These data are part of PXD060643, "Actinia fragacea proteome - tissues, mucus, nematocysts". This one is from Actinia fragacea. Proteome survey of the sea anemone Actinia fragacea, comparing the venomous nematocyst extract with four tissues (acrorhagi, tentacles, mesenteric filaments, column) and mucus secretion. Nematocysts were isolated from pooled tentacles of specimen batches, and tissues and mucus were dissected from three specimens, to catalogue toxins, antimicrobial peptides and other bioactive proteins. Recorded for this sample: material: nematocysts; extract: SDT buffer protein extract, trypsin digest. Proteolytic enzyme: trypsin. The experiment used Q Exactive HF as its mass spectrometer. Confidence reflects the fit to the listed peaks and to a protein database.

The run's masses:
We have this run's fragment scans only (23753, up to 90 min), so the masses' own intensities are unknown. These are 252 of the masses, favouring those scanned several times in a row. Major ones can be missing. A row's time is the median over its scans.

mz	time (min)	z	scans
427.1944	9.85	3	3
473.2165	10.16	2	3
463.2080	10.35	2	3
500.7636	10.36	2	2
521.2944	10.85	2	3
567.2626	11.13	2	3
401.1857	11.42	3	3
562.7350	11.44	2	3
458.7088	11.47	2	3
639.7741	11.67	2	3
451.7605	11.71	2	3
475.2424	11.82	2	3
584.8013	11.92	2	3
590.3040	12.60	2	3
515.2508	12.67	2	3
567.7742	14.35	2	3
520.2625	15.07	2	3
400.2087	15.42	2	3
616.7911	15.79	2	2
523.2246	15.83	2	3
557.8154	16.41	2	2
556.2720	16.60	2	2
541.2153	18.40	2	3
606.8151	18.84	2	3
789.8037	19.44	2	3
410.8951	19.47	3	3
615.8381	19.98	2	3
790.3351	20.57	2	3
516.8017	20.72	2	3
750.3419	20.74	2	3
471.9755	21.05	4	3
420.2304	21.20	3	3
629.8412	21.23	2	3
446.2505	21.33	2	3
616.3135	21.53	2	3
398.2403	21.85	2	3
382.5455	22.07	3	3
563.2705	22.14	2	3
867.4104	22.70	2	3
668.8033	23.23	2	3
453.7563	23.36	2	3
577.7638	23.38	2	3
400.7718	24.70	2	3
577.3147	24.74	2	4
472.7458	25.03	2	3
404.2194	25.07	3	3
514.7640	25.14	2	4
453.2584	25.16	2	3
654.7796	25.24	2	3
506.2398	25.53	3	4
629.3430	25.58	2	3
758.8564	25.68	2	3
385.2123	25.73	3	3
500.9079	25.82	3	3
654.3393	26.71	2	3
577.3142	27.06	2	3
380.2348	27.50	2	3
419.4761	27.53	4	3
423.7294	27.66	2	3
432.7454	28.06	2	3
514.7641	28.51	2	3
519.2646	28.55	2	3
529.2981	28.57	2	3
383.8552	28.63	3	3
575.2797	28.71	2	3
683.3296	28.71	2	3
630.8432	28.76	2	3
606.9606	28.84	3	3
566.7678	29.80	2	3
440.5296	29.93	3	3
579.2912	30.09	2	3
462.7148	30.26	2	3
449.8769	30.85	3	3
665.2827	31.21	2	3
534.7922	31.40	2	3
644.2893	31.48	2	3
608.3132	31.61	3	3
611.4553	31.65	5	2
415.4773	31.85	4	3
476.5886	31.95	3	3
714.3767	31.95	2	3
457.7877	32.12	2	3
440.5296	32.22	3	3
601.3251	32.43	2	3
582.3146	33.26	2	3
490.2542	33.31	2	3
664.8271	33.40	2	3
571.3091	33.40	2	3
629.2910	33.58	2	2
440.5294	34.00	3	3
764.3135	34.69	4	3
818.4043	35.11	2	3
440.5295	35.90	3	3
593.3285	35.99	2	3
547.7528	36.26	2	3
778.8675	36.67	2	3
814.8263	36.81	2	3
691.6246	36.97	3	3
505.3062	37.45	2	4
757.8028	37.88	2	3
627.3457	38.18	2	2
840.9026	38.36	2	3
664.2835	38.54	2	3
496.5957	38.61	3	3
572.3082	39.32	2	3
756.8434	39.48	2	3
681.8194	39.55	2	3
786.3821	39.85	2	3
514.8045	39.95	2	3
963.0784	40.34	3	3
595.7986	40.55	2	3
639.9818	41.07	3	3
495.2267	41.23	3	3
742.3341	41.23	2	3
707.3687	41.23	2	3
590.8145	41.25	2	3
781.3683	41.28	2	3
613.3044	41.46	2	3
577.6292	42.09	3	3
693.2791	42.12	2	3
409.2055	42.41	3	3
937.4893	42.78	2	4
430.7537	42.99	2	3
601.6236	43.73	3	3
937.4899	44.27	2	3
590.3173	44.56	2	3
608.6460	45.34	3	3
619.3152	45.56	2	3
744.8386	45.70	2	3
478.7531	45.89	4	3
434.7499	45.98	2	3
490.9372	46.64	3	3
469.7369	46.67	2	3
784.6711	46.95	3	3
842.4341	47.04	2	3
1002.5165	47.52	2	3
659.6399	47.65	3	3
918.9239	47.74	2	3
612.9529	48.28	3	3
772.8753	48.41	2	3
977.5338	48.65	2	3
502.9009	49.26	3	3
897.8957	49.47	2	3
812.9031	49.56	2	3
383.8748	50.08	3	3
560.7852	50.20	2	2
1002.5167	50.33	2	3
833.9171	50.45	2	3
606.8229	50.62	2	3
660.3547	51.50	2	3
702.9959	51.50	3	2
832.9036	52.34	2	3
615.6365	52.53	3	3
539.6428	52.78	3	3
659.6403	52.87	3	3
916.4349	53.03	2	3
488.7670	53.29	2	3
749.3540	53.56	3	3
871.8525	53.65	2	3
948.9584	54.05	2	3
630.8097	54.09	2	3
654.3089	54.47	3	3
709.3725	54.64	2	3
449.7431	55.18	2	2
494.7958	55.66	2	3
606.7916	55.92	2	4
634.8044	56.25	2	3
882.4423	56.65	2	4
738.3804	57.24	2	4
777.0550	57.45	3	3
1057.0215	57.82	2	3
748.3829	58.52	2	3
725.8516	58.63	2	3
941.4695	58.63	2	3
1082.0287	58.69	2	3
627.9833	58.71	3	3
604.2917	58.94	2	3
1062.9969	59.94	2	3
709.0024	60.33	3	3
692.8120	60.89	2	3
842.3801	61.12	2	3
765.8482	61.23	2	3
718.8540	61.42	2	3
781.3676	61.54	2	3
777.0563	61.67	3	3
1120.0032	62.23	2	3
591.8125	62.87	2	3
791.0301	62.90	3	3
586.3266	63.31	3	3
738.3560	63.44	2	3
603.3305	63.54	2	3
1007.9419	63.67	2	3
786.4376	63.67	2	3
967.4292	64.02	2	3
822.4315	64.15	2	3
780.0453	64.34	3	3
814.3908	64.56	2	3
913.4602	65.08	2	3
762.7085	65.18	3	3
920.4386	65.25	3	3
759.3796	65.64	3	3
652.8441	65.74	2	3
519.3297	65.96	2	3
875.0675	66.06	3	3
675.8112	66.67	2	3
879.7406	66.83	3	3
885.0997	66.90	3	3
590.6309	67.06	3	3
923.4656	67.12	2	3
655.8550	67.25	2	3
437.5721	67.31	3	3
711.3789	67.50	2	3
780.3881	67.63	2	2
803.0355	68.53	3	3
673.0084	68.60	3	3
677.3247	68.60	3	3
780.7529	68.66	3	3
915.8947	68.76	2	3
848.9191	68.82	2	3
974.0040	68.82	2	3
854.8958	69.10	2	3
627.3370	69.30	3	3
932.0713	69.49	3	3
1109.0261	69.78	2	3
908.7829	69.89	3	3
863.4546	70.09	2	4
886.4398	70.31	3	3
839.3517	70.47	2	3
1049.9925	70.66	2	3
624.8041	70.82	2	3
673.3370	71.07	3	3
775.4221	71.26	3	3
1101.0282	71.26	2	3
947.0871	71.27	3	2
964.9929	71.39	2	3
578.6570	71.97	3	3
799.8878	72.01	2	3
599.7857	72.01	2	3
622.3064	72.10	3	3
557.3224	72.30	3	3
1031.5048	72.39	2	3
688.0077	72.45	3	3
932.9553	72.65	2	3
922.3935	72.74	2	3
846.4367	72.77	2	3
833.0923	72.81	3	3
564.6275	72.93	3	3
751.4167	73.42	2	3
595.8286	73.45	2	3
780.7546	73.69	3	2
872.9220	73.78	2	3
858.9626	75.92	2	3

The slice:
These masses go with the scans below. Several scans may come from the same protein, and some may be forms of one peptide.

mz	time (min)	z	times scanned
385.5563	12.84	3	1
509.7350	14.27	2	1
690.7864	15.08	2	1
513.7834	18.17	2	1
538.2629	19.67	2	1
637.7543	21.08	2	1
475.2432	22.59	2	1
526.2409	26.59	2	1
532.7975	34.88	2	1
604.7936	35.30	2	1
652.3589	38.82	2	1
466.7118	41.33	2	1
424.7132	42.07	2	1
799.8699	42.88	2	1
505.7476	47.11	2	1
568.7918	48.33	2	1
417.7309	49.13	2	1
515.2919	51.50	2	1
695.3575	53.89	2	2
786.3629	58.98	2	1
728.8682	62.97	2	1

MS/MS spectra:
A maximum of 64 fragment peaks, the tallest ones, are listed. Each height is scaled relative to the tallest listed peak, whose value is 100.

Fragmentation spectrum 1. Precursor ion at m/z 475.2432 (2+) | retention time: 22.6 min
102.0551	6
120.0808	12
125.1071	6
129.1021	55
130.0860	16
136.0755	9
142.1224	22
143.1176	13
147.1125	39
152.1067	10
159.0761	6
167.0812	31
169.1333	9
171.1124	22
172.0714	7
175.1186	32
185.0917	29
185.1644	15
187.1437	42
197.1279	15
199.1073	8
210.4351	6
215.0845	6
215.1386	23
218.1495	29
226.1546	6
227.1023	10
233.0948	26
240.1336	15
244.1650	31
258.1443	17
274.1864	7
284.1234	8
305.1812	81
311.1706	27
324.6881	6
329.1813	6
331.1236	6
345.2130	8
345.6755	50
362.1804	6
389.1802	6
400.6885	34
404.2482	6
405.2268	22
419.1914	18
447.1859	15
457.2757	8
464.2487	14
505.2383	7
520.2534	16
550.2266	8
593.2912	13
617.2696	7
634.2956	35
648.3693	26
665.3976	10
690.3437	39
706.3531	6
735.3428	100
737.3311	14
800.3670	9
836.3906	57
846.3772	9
Peptide matches:
- LTTNDMVR, 0.99
Peak assignments: {"175.1186": "y1", "187.1437": "a2", "197.1279": "b2-H2O", "215.1386": "b2", "274.1864": "y2", "331.1236": "internal TND", "405.2268": "y3", "520.2534": "y4", "617.2696": "y5-NH3", "634.2956": "y5", "735.3428": "y6", "836.3906": "y7"}

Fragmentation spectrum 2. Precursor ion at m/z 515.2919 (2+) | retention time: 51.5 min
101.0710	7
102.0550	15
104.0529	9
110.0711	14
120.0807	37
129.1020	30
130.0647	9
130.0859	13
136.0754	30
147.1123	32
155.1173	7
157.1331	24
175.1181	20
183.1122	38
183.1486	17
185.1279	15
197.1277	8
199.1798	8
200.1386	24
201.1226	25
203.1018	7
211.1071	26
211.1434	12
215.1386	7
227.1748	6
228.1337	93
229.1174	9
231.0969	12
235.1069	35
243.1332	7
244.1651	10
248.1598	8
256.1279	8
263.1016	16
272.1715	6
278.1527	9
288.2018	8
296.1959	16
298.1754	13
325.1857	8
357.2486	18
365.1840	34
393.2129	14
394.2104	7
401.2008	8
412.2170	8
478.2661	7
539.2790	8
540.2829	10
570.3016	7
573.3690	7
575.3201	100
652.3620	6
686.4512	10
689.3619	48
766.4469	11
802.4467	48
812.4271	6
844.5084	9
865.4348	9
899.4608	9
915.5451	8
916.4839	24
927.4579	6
Peptide matches:
- LNINPLSMK, 0.99
Peak assignments: {"104.0529": "imm M", "129.1020": "y1-H2O", "130.0859": "y1-NH3", "147.1123": "y1", "183.1122": "internal LS-H2O", "183.1486": "internal PL-CO", "200.1386": "a2", "201.1226": "internal LS", "211.1071": "b2-NH3", "211.1434": "internal PL", "228.1337": "b2", "278.1527": "y2", "298.1754": "internal PLS", "325.1857": "internal INP", "365.1840": "y3", "393.2129": "y7-NH3 2+", "412.2170": "internal NPLS", "478.2661": "y4", "575.3201": "y5", "689.3619": "y6", "802.4467": "y7", "899.4608": "y8-NH3", "916.4839": "y8"}

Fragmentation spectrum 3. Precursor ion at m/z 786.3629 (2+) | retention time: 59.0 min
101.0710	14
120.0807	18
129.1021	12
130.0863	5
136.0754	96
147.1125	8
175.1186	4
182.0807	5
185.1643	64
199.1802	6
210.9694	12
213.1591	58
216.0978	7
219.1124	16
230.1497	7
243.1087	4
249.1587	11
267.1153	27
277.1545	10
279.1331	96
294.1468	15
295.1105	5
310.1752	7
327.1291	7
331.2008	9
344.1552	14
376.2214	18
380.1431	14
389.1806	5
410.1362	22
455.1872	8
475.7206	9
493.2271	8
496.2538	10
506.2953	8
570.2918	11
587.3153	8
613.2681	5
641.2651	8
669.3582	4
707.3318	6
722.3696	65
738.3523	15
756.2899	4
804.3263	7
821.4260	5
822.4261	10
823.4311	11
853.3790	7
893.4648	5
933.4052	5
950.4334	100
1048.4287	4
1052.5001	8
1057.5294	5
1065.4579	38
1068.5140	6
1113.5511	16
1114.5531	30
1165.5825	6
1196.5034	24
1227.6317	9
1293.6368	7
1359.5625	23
Peptide matches:
- VLYMDPDNQWYK, 0.99
Peak assignments: {"101.0710": "imm Q", "129.1021": "y1-H2O", "130.0863": "y1-NH3", "136.0754": "imm Y", "147.1125": "y1", "185.1643": "a2", "213.1591": "b2", "243.1087": "internal NQ", "249.1587": "internal LY-CO", "267.1153": "internal YM-CO", "277.1545": "internal LY", "295.1105": "internal YM", "310.1752": "y2", "327.1291": "internal PDN", "376.2214": "b3", "410.1362": "internal YMD", "455.1872": "internal PDNQ", "475.7206": "y7 2+", "496.2538": "y3", "641.2651": "internal PDNQW", "738.3523": "y5", "804.3263": "internal PDNQWY", "853.3790": "y6", "933.4052": "y7-NH3", "950.4334": "y7", "1048.4287": "y8-NH3", "1065.4579": "y8", "1196.5034": "y9", "1359.5625": "y10"}

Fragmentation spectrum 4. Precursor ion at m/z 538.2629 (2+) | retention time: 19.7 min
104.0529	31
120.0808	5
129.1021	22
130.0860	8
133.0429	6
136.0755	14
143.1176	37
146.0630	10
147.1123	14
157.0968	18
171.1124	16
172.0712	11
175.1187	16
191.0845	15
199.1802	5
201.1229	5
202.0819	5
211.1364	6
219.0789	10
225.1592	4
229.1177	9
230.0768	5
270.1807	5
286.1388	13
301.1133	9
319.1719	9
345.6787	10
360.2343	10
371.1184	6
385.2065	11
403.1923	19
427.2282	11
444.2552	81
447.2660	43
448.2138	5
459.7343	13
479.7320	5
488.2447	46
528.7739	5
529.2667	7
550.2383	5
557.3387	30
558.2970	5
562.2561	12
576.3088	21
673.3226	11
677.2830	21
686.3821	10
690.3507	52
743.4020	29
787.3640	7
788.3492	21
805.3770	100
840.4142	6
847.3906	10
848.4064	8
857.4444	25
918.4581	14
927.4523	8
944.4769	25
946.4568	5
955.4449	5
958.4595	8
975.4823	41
Peptide matches:
- MSNGEIPATR, 0.99
Peak assignments: {"104.0529": "imm M", "175.1187": "y1", "191.0845": "a2", "219.0789": "b2", "301.1133": "internal NGE", "427.2282": "y4-NH3", "444.2552": "y4", "557.3387": "y5", "686.3821": "y6", "743.4020": "y7", "840.4142": "y8-NH3", "857.4444": "y8", "927.4523": "y9-NH3", "944.4769": "y9"}

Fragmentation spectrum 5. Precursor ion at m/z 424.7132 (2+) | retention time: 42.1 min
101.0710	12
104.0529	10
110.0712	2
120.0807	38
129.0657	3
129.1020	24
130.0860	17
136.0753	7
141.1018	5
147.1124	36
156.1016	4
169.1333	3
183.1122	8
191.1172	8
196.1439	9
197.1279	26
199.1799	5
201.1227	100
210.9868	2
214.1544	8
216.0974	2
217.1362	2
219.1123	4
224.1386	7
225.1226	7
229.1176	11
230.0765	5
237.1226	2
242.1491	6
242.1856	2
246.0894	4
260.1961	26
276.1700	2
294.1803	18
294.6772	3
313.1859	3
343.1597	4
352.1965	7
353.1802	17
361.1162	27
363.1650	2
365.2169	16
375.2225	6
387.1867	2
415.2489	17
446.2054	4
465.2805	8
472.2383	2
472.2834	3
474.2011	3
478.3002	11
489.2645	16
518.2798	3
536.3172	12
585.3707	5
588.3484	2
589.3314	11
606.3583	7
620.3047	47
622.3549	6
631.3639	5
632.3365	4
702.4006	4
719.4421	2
Peptide matches:
- DLMNDLK, 0.99
Peak assignments: {"104.0529": "imm M", "129.1020": "y1-H2O", "130.0860": "y1-NH3", "147.1124": "y1", "201.1227": "a2", "229.1176": "b2", "230.0765": "internal ND", "242.1856": "y2-H2O", "246.0894": "internal MN", "260.1961": "y2", "343.1597": "internal NDL", "361.1162": "internal MND", "375.2225": "y3", "446.2054": "a4", "472.2383": "y4-NH3", "474.2011": "b4", "489.2645": "y4", "620.3047": "y5"}
Apparently also in the isolation window: QLQLAFK [z=2] - b2 242.1491, y2 294.1803, y3 365.2169, y4 478.3002, y5 606.3583, y6 719.4421

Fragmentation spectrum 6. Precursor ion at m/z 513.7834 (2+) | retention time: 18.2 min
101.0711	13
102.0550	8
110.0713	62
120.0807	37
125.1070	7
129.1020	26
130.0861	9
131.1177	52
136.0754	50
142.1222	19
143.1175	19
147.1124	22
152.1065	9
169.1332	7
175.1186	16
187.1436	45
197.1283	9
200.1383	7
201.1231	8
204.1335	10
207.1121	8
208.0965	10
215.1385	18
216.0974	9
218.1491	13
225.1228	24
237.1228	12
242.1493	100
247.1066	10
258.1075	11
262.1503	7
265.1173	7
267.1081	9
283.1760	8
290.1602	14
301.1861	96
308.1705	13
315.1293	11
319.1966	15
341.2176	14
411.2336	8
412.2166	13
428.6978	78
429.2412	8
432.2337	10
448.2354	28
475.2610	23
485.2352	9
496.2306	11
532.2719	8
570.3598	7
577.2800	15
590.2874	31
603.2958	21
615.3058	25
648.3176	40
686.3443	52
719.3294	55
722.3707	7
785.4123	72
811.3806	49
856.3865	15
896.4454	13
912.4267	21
Peptide matches:
- LQVAGEQPGK, 0.99
Peak assignments: {"101.0711": "imm Q", "102.0550": "imm E", "129.1020": "y1-H2O", "130.0861": "y1-NH3", "147.1124": "y1", "204.1335": "y2", "225.1228": "b2-NH3", "242.1493": "b2", "258.1075": "internal AGE", "283.1760": "y3-H2O", "301.1861": "y3", "315.1293": "internal GEQ", "341.2176": "b3", "411.2336": "y4-H2O", "412.2166": "y4-NH3", "429.2412": "y4", "448.2354": "y9-H2O 2+", "615.3058": "y6", "686.3443": "y7", "785.4123": "y8", "896.4454": "y9-NH3"}

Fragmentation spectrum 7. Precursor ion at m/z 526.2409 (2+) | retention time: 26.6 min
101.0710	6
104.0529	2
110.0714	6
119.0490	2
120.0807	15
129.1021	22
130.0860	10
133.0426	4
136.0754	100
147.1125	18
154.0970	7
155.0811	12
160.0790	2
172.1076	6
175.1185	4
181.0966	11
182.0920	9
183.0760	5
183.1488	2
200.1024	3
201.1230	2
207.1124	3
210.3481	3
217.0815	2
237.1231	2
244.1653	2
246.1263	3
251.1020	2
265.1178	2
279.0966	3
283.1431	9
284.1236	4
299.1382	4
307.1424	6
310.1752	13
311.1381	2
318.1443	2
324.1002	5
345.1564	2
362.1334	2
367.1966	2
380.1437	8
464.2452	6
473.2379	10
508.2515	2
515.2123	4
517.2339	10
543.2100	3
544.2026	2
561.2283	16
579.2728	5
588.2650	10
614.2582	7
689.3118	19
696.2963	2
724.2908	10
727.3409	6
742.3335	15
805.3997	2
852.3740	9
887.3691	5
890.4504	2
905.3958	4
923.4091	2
Peptide matches:
- QAYTDYYK, 0.99
Peak assignments: {"101.0710": "a1", "129.1021": "y1-H2O", "130.0860": "y1-NH3", "136.0754": "imm Y", "147.1125": "y1", "172.1076": "a2", "182.0920": "b2-H2O", "183.0760": "b2-NH3", "200.1024": "b2", "217.0815": "internal TD", "237.1231": "internal YT-CO", "251.1020": "internal DY-CO", "265.1178": "internal YT", "279.0966": "internal DY", "310.1752": "y2", "345.1564": "y5 2+", "362.1334": "internal YTD-H2O", "380.1437": "internal YTD", "473.2379": "y3", "517.2339": "p-H2O 2+", "543.2100": "internal YTDY", "561.2283": "b5-H2O", "588.2650": "y4", "689.3118": "y5", "724.2908": "b6-H2O", "852.3740": "y6", "905.3958": "y7-H2O", "923.4091": "y7"}

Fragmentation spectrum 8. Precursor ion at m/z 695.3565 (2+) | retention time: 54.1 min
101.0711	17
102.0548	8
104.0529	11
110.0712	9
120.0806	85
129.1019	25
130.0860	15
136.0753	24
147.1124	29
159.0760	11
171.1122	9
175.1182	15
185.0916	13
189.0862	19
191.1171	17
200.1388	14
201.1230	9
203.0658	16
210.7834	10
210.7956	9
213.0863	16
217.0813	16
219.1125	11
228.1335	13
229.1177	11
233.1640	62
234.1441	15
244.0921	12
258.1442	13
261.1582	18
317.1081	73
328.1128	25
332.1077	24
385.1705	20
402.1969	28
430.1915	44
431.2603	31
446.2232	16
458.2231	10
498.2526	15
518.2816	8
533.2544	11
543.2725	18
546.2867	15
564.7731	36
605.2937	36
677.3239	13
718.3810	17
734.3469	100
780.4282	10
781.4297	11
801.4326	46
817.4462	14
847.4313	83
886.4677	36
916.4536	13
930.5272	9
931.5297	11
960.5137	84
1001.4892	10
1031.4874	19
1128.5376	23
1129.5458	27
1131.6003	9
Peptide matches:
- SDNILLGMDGQVK, 0.99
Peak assignments: {"101.0711": "imm Q", "104.0529": "imm M", "129.1019": "y1-H2O", "130.0860": "y1-NH3", "147.1124": "y1", "203.0658": "b2", "317.1081": "b3", "402.1969": "a4", "430.1915": "b4", "431.2603": "y4", "543.2725": "b5", "546.2867": "y5", "677.3239": "y6", "734.3469": "y7", "847.4313": "y8", "960.5137": "y9"}
Apparently also in the isolation window: IFQDPALPEMTK [z=2] - b2 261.1582, y5 605.2937, y6 718.3810, y8 886.4677, y9 1001.4892, y10 1129.5458

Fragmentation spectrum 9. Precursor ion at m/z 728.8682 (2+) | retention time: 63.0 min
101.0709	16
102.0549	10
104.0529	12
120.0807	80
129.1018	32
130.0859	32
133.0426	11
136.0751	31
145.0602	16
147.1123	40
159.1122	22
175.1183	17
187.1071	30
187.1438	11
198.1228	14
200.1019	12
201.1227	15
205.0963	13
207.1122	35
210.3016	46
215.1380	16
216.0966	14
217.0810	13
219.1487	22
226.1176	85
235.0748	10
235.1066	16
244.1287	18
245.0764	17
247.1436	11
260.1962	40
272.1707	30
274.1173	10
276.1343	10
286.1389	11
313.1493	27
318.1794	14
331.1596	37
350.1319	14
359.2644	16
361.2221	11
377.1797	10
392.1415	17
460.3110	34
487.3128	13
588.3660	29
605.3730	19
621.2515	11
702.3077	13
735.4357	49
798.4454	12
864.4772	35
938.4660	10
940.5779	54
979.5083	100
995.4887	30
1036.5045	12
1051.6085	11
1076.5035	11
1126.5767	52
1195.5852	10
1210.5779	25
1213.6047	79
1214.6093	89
Peptide matches:
- GSVSFDEFQTVIK, 0.99
Peak assignments: {"101.0709": "imm Q", "102.0549": "imm E", "120.0807": "imm F", "129.1018": "y1-H2O", "130.0859": "y1-NH3", "145.0602": "b2", "147.1123": "y1", "159.1122": "internal SV-CO", "187.1071": "internal SV", "201.1227": "internal TV", "207.1122": "internal SF-CO", "217.0810": "internal DE-CO", "226.1176": "b3-H2O", "235.1066": "internal SF", "244.1287": "b3", "245.0764": "internal DE", "260.1962": "y2", "276.1343": "internal FQ", "313.1493": "b4-H2O", "331.1596": "b4", "350.1319": "internal SFD", "359.2644": "y3", "377.1797": "internal FQT", "392.1415": "internal FDE", "460.3110": "y4", "588.3660": "y5", "735.4357": "y6", "864.4772": "y7", "979.5083": "y8", "1126.5767": "y9", "1195.5852": "y10-H2O", "1213.6047": "y10", "1214.6093": "y10 isotope"}

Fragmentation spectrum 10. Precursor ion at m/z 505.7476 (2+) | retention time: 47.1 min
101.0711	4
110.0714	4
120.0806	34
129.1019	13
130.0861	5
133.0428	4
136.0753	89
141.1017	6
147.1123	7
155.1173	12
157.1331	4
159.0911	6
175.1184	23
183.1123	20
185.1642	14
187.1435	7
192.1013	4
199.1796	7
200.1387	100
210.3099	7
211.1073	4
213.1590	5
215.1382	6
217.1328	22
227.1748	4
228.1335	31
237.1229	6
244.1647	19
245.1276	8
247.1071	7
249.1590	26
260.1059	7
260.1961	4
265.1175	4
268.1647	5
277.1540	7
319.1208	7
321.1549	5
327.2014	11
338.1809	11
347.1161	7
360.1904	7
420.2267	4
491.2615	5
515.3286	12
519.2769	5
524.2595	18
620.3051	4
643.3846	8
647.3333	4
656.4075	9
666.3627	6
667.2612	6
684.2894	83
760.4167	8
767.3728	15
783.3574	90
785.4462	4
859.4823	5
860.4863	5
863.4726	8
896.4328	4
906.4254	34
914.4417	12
Peptide matches:
- NLVC(cam)WYR, 0.99
Peak assignments: {"133.0428": "imm C(cam)", "136.0753": "imm Y", "159.0911": "imm W", "175.1184": "y1", "185.1642": "internal LV-CO", "200.1387": "a2", "211.1073": "b2-NH3", "213.1590": "internal LV", "228.1335": "b2", "260.1059": "internal VC(cam)", "319.1208": "internal C(cam)W-CO", "321.1549": "y2-NH3", "327.2014": "b3", "338.1809": "y2", "347.1161": "internal C(cam)W", "524.2595": "y3", "667.2612": "y4-NH3", "684.2894": "y4", "783.3574": "y5", "896.4328": "y6"}
Apparently also in the isolation window: YLYTLVIQDKEK [z=3] - y1 147.1123, b2 277.1540, y4 519.2769, y5 647.3333, y6 760.4167, y7 859.4823

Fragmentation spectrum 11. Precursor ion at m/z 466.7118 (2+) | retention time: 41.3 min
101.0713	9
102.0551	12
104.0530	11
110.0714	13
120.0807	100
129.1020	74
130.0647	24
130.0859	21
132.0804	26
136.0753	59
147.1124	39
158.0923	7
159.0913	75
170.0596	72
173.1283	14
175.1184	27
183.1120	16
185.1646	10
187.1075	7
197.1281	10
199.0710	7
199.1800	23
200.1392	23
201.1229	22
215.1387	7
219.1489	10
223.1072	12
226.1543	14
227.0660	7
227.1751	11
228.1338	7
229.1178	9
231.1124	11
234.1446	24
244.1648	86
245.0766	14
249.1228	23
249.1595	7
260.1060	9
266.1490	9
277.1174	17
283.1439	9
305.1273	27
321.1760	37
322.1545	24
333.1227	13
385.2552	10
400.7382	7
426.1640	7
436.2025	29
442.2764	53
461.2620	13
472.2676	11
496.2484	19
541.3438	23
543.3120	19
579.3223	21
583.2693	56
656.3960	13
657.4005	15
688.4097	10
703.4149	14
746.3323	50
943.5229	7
Peptide matches:
- WYFDSSK, 0.99
Peak assignments: {"120.0807": "imm F", "129.1020": "y1-H2O", "130.0859": "y1-NH3", "136.0753": "imm Y", "147.1124": "y1", "159.0913": "imm W", "234.1446": "y2", "321.1760": "y3", "322.1545": "a2", "426.1640": "internal YFD", "436.2025": "y4", "583.2693": "y5", "746.3323": "y6"}

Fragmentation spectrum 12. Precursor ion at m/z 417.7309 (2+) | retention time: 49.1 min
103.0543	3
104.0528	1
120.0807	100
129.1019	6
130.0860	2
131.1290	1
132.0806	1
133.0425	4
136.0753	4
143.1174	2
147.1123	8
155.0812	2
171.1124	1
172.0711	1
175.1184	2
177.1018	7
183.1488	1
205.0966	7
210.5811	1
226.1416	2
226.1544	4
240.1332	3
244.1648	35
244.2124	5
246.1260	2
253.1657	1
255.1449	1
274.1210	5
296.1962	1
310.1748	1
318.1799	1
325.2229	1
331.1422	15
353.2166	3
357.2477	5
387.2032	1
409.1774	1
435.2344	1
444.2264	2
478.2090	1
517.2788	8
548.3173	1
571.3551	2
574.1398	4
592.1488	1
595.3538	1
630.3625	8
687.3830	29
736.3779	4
Peptide matches:
- FGLC(cam)LPK, 0.99
Peak assignments: {"120.0807": "imm F", "129.1019": "y1-H2O", "130.0860": "y1-NH3", "133.0425": "imm C(cam)", "143.1174": "internal GL-CO", "147.1123": "y1", "171.1124": "internal GL", "177.1018": "a2", "205.0966": "b2", "226.1544": "y2-H2O", "244.1648": "y2", "246.1260": "internal LC(cam)-CO", "274.1210": "internal LC(cam)", "318.1799": "b3", "331.1422": "internal GLC(cam)", "357.2477": "y3", "387.2032": "internal LC(cam)L", "444.2264": "internal GLC(cam)L", "478.2090": "b4", "517.2788": "y4", "630.3625": "y5", "687.3830": "y6"}

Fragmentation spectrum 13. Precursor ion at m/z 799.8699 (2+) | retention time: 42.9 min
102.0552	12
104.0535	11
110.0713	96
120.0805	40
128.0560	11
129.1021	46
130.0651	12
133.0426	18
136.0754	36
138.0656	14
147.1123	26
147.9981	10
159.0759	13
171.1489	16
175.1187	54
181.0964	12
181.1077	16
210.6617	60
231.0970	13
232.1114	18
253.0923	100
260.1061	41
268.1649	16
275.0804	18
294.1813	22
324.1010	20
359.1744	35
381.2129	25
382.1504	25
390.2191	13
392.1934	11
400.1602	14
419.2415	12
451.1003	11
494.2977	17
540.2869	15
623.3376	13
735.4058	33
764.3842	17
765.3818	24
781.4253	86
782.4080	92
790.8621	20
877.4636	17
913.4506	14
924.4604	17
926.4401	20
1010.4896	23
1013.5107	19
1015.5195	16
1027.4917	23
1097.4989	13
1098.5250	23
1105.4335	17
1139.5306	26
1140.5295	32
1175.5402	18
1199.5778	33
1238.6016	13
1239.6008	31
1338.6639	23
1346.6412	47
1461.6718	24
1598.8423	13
Peptide matches:
- HDFTATSTDELSFK, 0.99
Peak assignments: {"102.0552": "imm E", "110.0713": "imm H", "120.0805": "imm F", "129.1021": "y1-H2O", "147.1123": "y1", "253.0923": "b2", "294.1813": "y2", "381.2129": "y3", "382.1504": "b3-H2O", "400.1602": "b3", "494.2977": "y4", "623.3376": "y5", "790.8621": "p-H2O 2+", "926.4401": "y8", "1027.4917": "y9", "1098.5250": "y10", "1105.4335": "b10", "1199.5778": "y11", "1346.6412": "y12", "1461.6718": "y13"}
Apparently also in the isolation window: VC(cam)VVESGTGFEGTVR [z=2] - y1 175.1187, b2 260.1061, b3 359.1744, y7 765.3818, y10 1010.4896, y11 1139.5306, y12 1238.6016

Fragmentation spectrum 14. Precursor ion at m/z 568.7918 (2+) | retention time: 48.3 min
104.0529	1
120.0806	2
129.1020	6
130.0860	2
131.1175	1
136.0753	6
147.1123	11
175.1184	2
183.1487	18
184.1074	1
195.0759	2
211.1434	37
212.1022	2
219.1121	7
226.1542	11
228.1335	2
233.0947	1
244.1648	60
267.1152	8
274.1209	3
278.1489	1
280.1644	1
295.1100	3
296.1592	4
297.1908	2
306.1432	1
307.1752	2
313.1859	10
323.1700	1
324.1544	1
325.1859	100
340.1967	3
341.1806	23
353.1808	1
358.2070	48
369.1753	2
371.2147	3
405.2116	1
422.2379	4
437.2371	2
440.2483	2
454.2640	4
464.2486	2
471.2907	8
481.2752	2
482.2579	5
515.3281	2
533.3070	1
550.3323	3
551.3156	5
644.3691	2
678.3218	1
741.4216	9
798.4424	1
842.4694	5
Peptide matches:
- YMTPENLIR, 0.90
Peak assignments: {"104.0529": "imm M", "136.0753": "imm Y", "175.1184": "y1", "267.1152": "a2", "295.1100": "b2", "371.2147": "y6 2+", "515.3281": "y4", "644.3691": "y5", "741.4216": "y6", "842.4694": "y7"}

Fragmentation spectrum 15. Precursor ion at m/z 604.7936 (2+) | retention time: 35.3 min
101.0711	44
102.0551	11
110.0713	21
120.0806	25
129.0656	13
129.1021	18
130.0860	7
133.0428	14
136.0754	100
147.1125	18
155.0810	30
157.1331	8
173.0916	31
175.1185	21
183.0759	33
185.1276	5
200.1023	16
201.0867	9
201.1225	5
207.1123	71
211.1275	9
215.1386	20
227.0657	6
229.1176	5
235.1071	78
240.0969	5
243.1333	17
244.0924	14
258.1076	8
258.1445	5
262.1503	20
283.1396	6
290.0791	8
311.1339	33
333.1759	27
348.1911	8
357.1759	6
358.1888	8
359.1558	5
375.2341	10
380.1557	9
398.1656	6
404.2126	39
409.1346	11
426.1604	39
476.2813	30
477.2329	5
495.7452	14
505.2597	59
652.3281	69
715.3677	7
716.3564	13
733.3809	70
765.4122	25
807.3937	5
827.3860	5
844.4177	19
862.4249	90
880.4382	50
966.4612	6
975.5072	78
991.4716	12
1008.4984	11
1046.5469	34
Peptide matches:
- EAQDLFTAGEK, 0.99
Peak assignments: {"101.0711": "imm Q", "102.0551": "a1", "120.0806": "imm F", "129.0656": "internal AG", "129.1021": "y1-H2O", "130.0860": "y1-NH3", "147.1125": "y1", "173.0916": "a2", "183.0759": "b2-H2O", "200.1023": "internal AQ", "201.0867": "b2", "201.1225": "internal DL-CO", "229.1176": "internal DL", "240.0969": "internal AGE-H2O", "244.0924": "internal QD", "258.1076": "internal AGE", "258.1445": "y2-H2O", "311.1339": "b3-H2O", "333.1759": "y3", "357.1759": "internal QDL", "359.1558": "internal TAGE", "404.2126": "y4", "426.1604": "b4-H2O", "495.7452": "y9-H2O 2+", "505.2597": "y5", "652.3281": "y6", "765.4122": "y7", "862.4249": "y8-H2O", "880.4382": "y8", "991.4716": "y9-NH3", "1008.4984": "y9"}
Apparently also in the isolation window: YALEQETLSR [z=2] - y1 175.1185, b2 235.1071, y2 262.1503, b3 348.1911, y3 375.2341, y4 476.2813, b4 477.2329, y6 733.3809, y8 975.5072, y9 1046.5469

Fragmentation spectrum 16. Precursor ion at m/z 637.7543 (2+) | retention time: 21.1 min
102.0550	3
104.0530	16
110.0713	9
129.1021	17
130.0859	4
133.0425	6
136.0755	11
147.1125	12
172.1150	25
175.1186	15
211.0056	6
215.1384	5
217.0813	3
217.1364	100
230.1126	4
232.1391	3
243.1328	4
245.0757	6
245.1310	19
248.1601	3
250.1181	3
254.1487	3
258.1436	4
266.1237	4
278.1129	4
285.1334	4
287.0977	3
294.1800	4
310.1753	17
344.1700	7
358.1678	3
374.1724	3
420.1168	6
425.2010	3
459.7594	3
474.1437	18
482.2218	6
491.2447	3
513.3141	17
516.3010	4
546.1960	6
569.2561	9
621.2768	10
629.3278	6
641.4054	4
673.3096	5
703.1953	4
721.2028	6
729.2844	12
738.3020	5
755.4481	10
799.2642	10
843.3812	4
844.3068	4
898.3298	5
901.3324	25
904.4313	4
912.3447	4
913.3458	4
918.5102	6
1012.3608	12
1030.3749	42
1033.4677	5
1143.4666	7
Peptide matches:
- MIEGDC(cam)SGDYK, 0.99
Peak assignments: {"102.0550": "imm E", "104.0530": "imm M", "129.1021": "y1-H2O", "130.0859": "y1-NH3", "133.0425": "imm C(cam)", "136.0755": "imm Y", "147.1125": "y1", "215.1384": "internal IE-CO", "217.1364": "a2", "243.1328": "internal IE", "245.1310": "b2", "285.1334": "y5 2+", "310.1753": "y2", "374.1724": "b3", "420.1168": "internal GDC(cam)S", "425.2010": "y3", "482.2218": "y4", "569.2561": "y5", "729.2844": "y6", "844.3068": "y7", "901.3324": "y8", "1012.3608": "y9-H2O", "1030.3749": "y9", "1143.4666": "y10"}
Apparently also in the isolation window: EDLYNKPIQR [z=2] - y1 175.1186, b2 245.0757, y4 513.3141, y5 641.4054, y6 755.4481, y7 918.5102

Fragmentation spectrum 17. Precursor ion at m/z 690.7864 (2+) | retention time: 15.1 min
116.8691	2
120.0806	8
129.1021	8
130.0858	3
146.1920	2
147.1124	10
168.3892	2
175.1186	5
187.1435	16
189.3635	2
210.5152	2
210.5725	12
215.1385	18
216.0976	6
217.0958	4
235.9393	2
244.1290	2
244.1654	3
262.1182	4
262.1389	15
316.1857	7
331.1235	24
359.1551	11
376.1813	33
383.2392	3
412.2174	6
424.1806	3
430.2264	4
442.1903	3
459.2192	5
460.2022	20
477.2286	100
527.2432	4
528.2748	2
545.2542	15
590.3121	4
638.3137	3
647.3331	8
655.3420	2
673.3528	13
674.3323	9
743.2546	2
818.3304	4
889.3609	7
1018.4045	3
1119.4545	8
Peptide matches:
- FNTEAC(cam)C(cam)DHVK, 0.90
Peak assignments: {"120.0806": "imm F", "129.1021": "y1-H2O", "130.0858": "y1-NH3", "147.1124": "y1", "262.1182": "b2", "383.2392": "y3", "818.3304": "y6", "889.3609": "y7", "1018.4045": "y8", "1119.4545": "y9"}

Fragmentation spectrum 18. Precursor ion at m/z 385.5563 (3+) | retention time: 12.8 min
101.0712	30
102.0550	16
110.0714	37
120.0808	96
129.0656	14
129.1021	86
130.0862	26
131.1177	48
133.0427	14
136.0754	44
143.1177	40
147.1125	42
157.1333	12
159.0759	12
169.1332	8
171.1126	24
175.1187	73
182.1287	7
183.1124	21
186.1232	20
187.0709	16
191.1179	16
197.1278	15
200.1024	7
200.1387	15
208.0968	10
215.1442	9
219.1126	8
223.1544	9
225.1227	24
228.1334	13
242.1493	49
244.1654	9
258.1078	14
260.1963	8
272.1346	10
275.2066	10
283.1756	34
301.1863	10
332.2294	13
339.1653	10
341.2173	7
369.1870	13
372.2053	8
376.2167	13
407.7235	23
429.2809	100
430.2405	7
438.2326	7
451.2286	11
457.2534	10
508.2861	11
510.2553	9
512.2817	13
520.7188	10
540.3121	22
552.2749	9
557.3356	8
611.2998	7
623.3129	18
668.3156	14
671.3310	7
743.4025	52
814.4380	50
Relative to scan 6, the neutral mass is about 128.09 Da heavier. The peaks in common include scan 6's b2, b3 and y1. Shifted by that mass: scan 6's y2 to 332.2294 (y3 here), y3 to 429.2809 (y4 here), y4 to 557.3356 (y5 here), y6 to 743.4025 (y7 here), y7 to 814.4380 (y8 here).
Peptide matches:
- LQVAGEQPGKK, 0.99
Peak assignments: {"101.0712": "imm Q", "102.0550": "imm E", "129.1021": "y1-H2O", "130.0862": "y1-NH3", "147.1125": "y1", "215.1442": "y4 2+", "225.1227": "b2-NH3", "228.1334": "internal VAG", "242.1493": "b2", "258.1078": "internal AGE", "275.2066": "y2", "283.1756": "internal PGK", "332.2294": "y3", "341.2173": "b3", "372.2053": "y7 2+", "407.7235": "y8 2+", "429.2809": "y4", "457.2534": "y9 2+", "512.2817": "y10-H2O 2+", "540.3121": "y5-NH3", "557.3356": "y5", "743.4025": "y7", "814.4380": "y8"}

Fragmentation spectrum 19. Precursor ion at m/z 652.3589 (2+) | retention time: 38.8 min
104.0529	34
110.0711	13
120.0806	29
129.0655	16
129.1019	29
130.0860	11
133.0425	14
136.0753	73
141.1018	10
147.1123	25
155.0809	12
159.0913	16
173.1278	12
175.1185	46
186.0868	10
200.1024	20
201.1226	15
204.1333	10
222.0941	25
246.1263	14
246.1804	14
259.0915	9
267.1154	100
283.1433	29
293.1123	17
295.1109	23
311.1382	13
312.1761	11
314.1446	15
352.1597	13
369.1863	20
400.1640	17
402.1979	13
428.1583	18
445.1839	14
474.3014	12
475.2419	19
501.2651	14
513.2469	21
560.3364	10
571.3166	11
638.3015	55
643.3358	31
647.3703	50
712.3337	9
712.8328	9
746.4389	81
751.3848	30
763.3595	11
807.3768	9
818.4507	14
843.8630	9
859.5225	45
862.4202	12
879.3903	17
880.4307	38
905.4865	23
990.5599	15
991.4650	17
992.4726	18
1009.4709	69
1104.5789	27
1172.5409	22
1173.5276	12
Peptide matches:
- AGANMIVSGSAVVK, 0.99
Peak assignments: {"104.0529": "imm M", "129.0655": "b2", "129.1019": "y1-H2O", "130.0860": "y1-NH3", "147.1123": "y1", "200.1024": "b3", "246.1804": "y2", "314.1446": "b4", "428.1583": "b5-NH3", "445.1839": "b5", "560.3364": "y6", "647.3703": "y7", "746.4389": "y8", "859.5225": "y9", "990.5599": "y10"}
Apparently also in the isolation window: MYEELYYHR [z=2] - y1 175.1185, b2 295.1109, y2 312.1761, y3 475.2419, y4 638.3015, y5 751.3848, y6 880.4307, y7 1009.4709, y8 1172.5409

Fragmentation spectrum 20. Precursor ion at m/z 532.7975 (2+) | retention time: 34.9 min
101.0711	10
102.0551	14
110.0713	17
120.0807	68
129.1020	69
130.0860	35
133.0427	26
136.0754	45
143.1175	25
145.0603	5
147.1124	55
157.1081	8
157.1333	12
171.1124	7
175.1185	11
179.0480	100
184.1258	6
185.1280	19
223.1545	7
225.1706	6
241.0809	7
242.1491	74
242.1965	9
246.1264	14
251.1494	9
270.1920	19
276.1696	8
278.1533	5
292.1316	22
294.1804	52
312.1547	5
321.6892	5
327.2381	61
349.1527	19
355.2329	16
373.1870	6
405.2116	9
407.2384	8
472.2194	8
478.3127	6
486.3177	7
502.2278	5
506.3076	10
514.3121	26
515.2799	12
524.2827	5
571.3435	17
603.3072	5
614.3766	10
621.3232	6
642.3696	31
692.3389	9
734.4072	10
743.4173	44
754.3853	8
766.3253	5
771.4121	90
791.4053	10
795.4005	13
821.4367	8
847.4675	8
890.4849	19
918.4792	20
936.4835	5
Peptide matches: not identified

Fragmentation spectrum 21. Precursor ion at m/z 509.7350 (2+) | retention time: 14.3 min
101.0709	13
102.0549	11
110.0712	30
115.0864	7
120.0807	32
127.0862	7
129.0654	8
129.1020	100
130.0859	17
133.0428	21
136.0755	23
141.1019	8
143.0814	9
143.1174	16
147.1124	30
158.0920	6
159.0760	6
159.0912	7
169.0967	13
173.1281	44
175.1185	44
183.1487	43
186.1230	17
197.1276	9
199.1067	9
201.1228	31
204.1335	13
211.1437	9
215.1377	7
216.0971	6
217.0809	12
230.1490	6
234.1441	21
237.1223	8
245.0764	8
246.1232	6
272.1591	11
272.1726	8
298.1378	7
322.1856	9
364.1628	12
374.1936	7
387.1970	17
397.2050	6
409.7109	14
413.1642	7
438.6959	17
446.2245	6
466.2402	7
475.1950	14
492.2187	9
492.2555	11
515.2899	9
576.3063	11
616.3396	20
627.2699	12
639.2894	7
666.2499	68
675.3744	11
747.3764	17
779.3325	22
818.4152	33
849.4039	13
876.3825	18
Peptide matches:
- AAPISDC(cam)ER, 0.98
Peak assignments: {"102.0549": "imm E", "115.0864": "a2", "133.0428": "imm C(cam)", "143.0814": "b2", "158.0920": "y1-NH3", "175.1185": "y1", "438.6959": "y7 2+", "666.2499": "y5", "779.3325": "y6", "876.3825": "y7"}

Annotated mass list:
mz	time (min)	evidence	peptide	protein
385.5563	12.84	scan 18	LQVAGEQPGKK	Calcium-binding mitochondrial carrier protein Aralar1-like (A0A6P8J4E0)
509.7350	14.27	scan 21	AAPISDC(cam)ER	Uncharacterized protein LOC116294269 (A0A6P8HYE6)
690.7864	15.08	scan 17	FNTEAC(cam)C(cam)DHVK	Uncharacterized protein LOC116286537 (A0A6P8GXE9)
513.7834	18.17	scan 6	LQVAGEQPGK	Calcium-binding mitochondrial carrier protein Aralar1-like (A0A6P8J4E0)
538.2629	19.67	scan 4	MSNGEIPATR	Calcium-binding mitochondrial carrier protein Aralar1-like (A0A6P8J4E0)
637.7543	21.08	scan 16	MIEGDC(cam)SGDYK	Annexin (A0A6P8JAL5)
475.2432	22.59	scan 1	LTTNDMVR	Calcium-binding mitochondrial carrier protein Aralar1-like (A0A6P8J4E0)
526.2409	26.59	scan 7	QAYTDYYK	Annexin (A0A6P8JAL5)
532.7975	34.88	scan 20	no label	-
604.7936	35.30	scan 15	EAQDLFTAGEK	Annexin (A0A6P8JAL5)
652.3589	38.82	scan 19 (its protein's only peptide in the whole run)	AGANMIVSGSAVVK	Ribulose-phosphate 3-epimerase (A0A6P8IIS6) (rests on one peptide)
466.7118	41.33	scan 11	WYFDSSK	Uncharacterized protein LOC116286537 (A0A6P8GXE9)
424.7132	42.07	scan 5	DLMNDLK	Annexin (A0A6P8JAL5)
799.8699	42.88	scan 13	HDFTATSTDELSFK	Growth factor receptor-bound protein 2-like (A0A6P8HEP0)
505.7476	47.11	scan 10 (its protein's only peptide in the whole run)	NLVC(cam)WYR	Uncharacterized protein CG3556-like (A0A6P8HXR4) (rests on one peptide)
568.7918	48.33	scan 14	YMTPENLIR	Calcium-binding mitochondrial carrier protein Aralar1-like (A0A6P8J4E0)
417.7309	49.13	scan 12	FGLC(cam)LPK	Calcium-binding mitochondrial carrier protein Aralar1-like (A0A6P8J4E0)
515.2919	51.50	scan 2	LNINPLSMK	Dedicator of cytokinesis protein 1-like (A0A6P8H1P1)
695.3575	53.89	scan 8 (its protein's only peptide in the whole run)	SDNILLGMDGQVK	non-specific serine/threonine protein kinase (A0A6P8IM83) (rests on one peptide)
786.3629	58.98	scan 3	VLYMDPDNQWYK	Growth factor receptor-bound protein 2-like (A0A6P8HEP0)
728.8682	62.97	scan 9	GSVSFDEFQTVIK	Calcium-binding mitochondrial carrier protein Aralar1-like (A0A6P8J4E0)

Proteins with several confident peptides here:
- Scans 1, 4, 6, 9, 12, 14 and 18: 7 peptides of Calcium-binding mitochondrial carrier protein Aralar1-like (LOC116308297, A0A6P8J4E0, Actinia tenebrosa). These scans cover residues 59-67, 130-142, 197-206, 433-440, 480-490 and 615-621 of its 637 residues.
- Scans 3 and 13: 2 peptides of Growth factor receptor-bound protein 2-like (LOC116291199, A0A6P8HEP0, Actinia tenebrosa). These scans cover residues 7-20 and 27-38 of its 213 residues.
- Scans 5, 7, 15 and 16: 4 peptides of Annexin (LOC116308481, A0A6P8JAL5, Actinia tenebrosa). These scans cover residues 276-282, 339-346, 387-397 and 511-521 of its 531 residues.
- Scans 11 and 17: 2 peptides of Uncharacterized protein LOC116286537 (LOC116286537, A0A6P8GXE9, Actinia tenebrosa). These scans cover residues 79-89 and 282-288 of its 427 residues.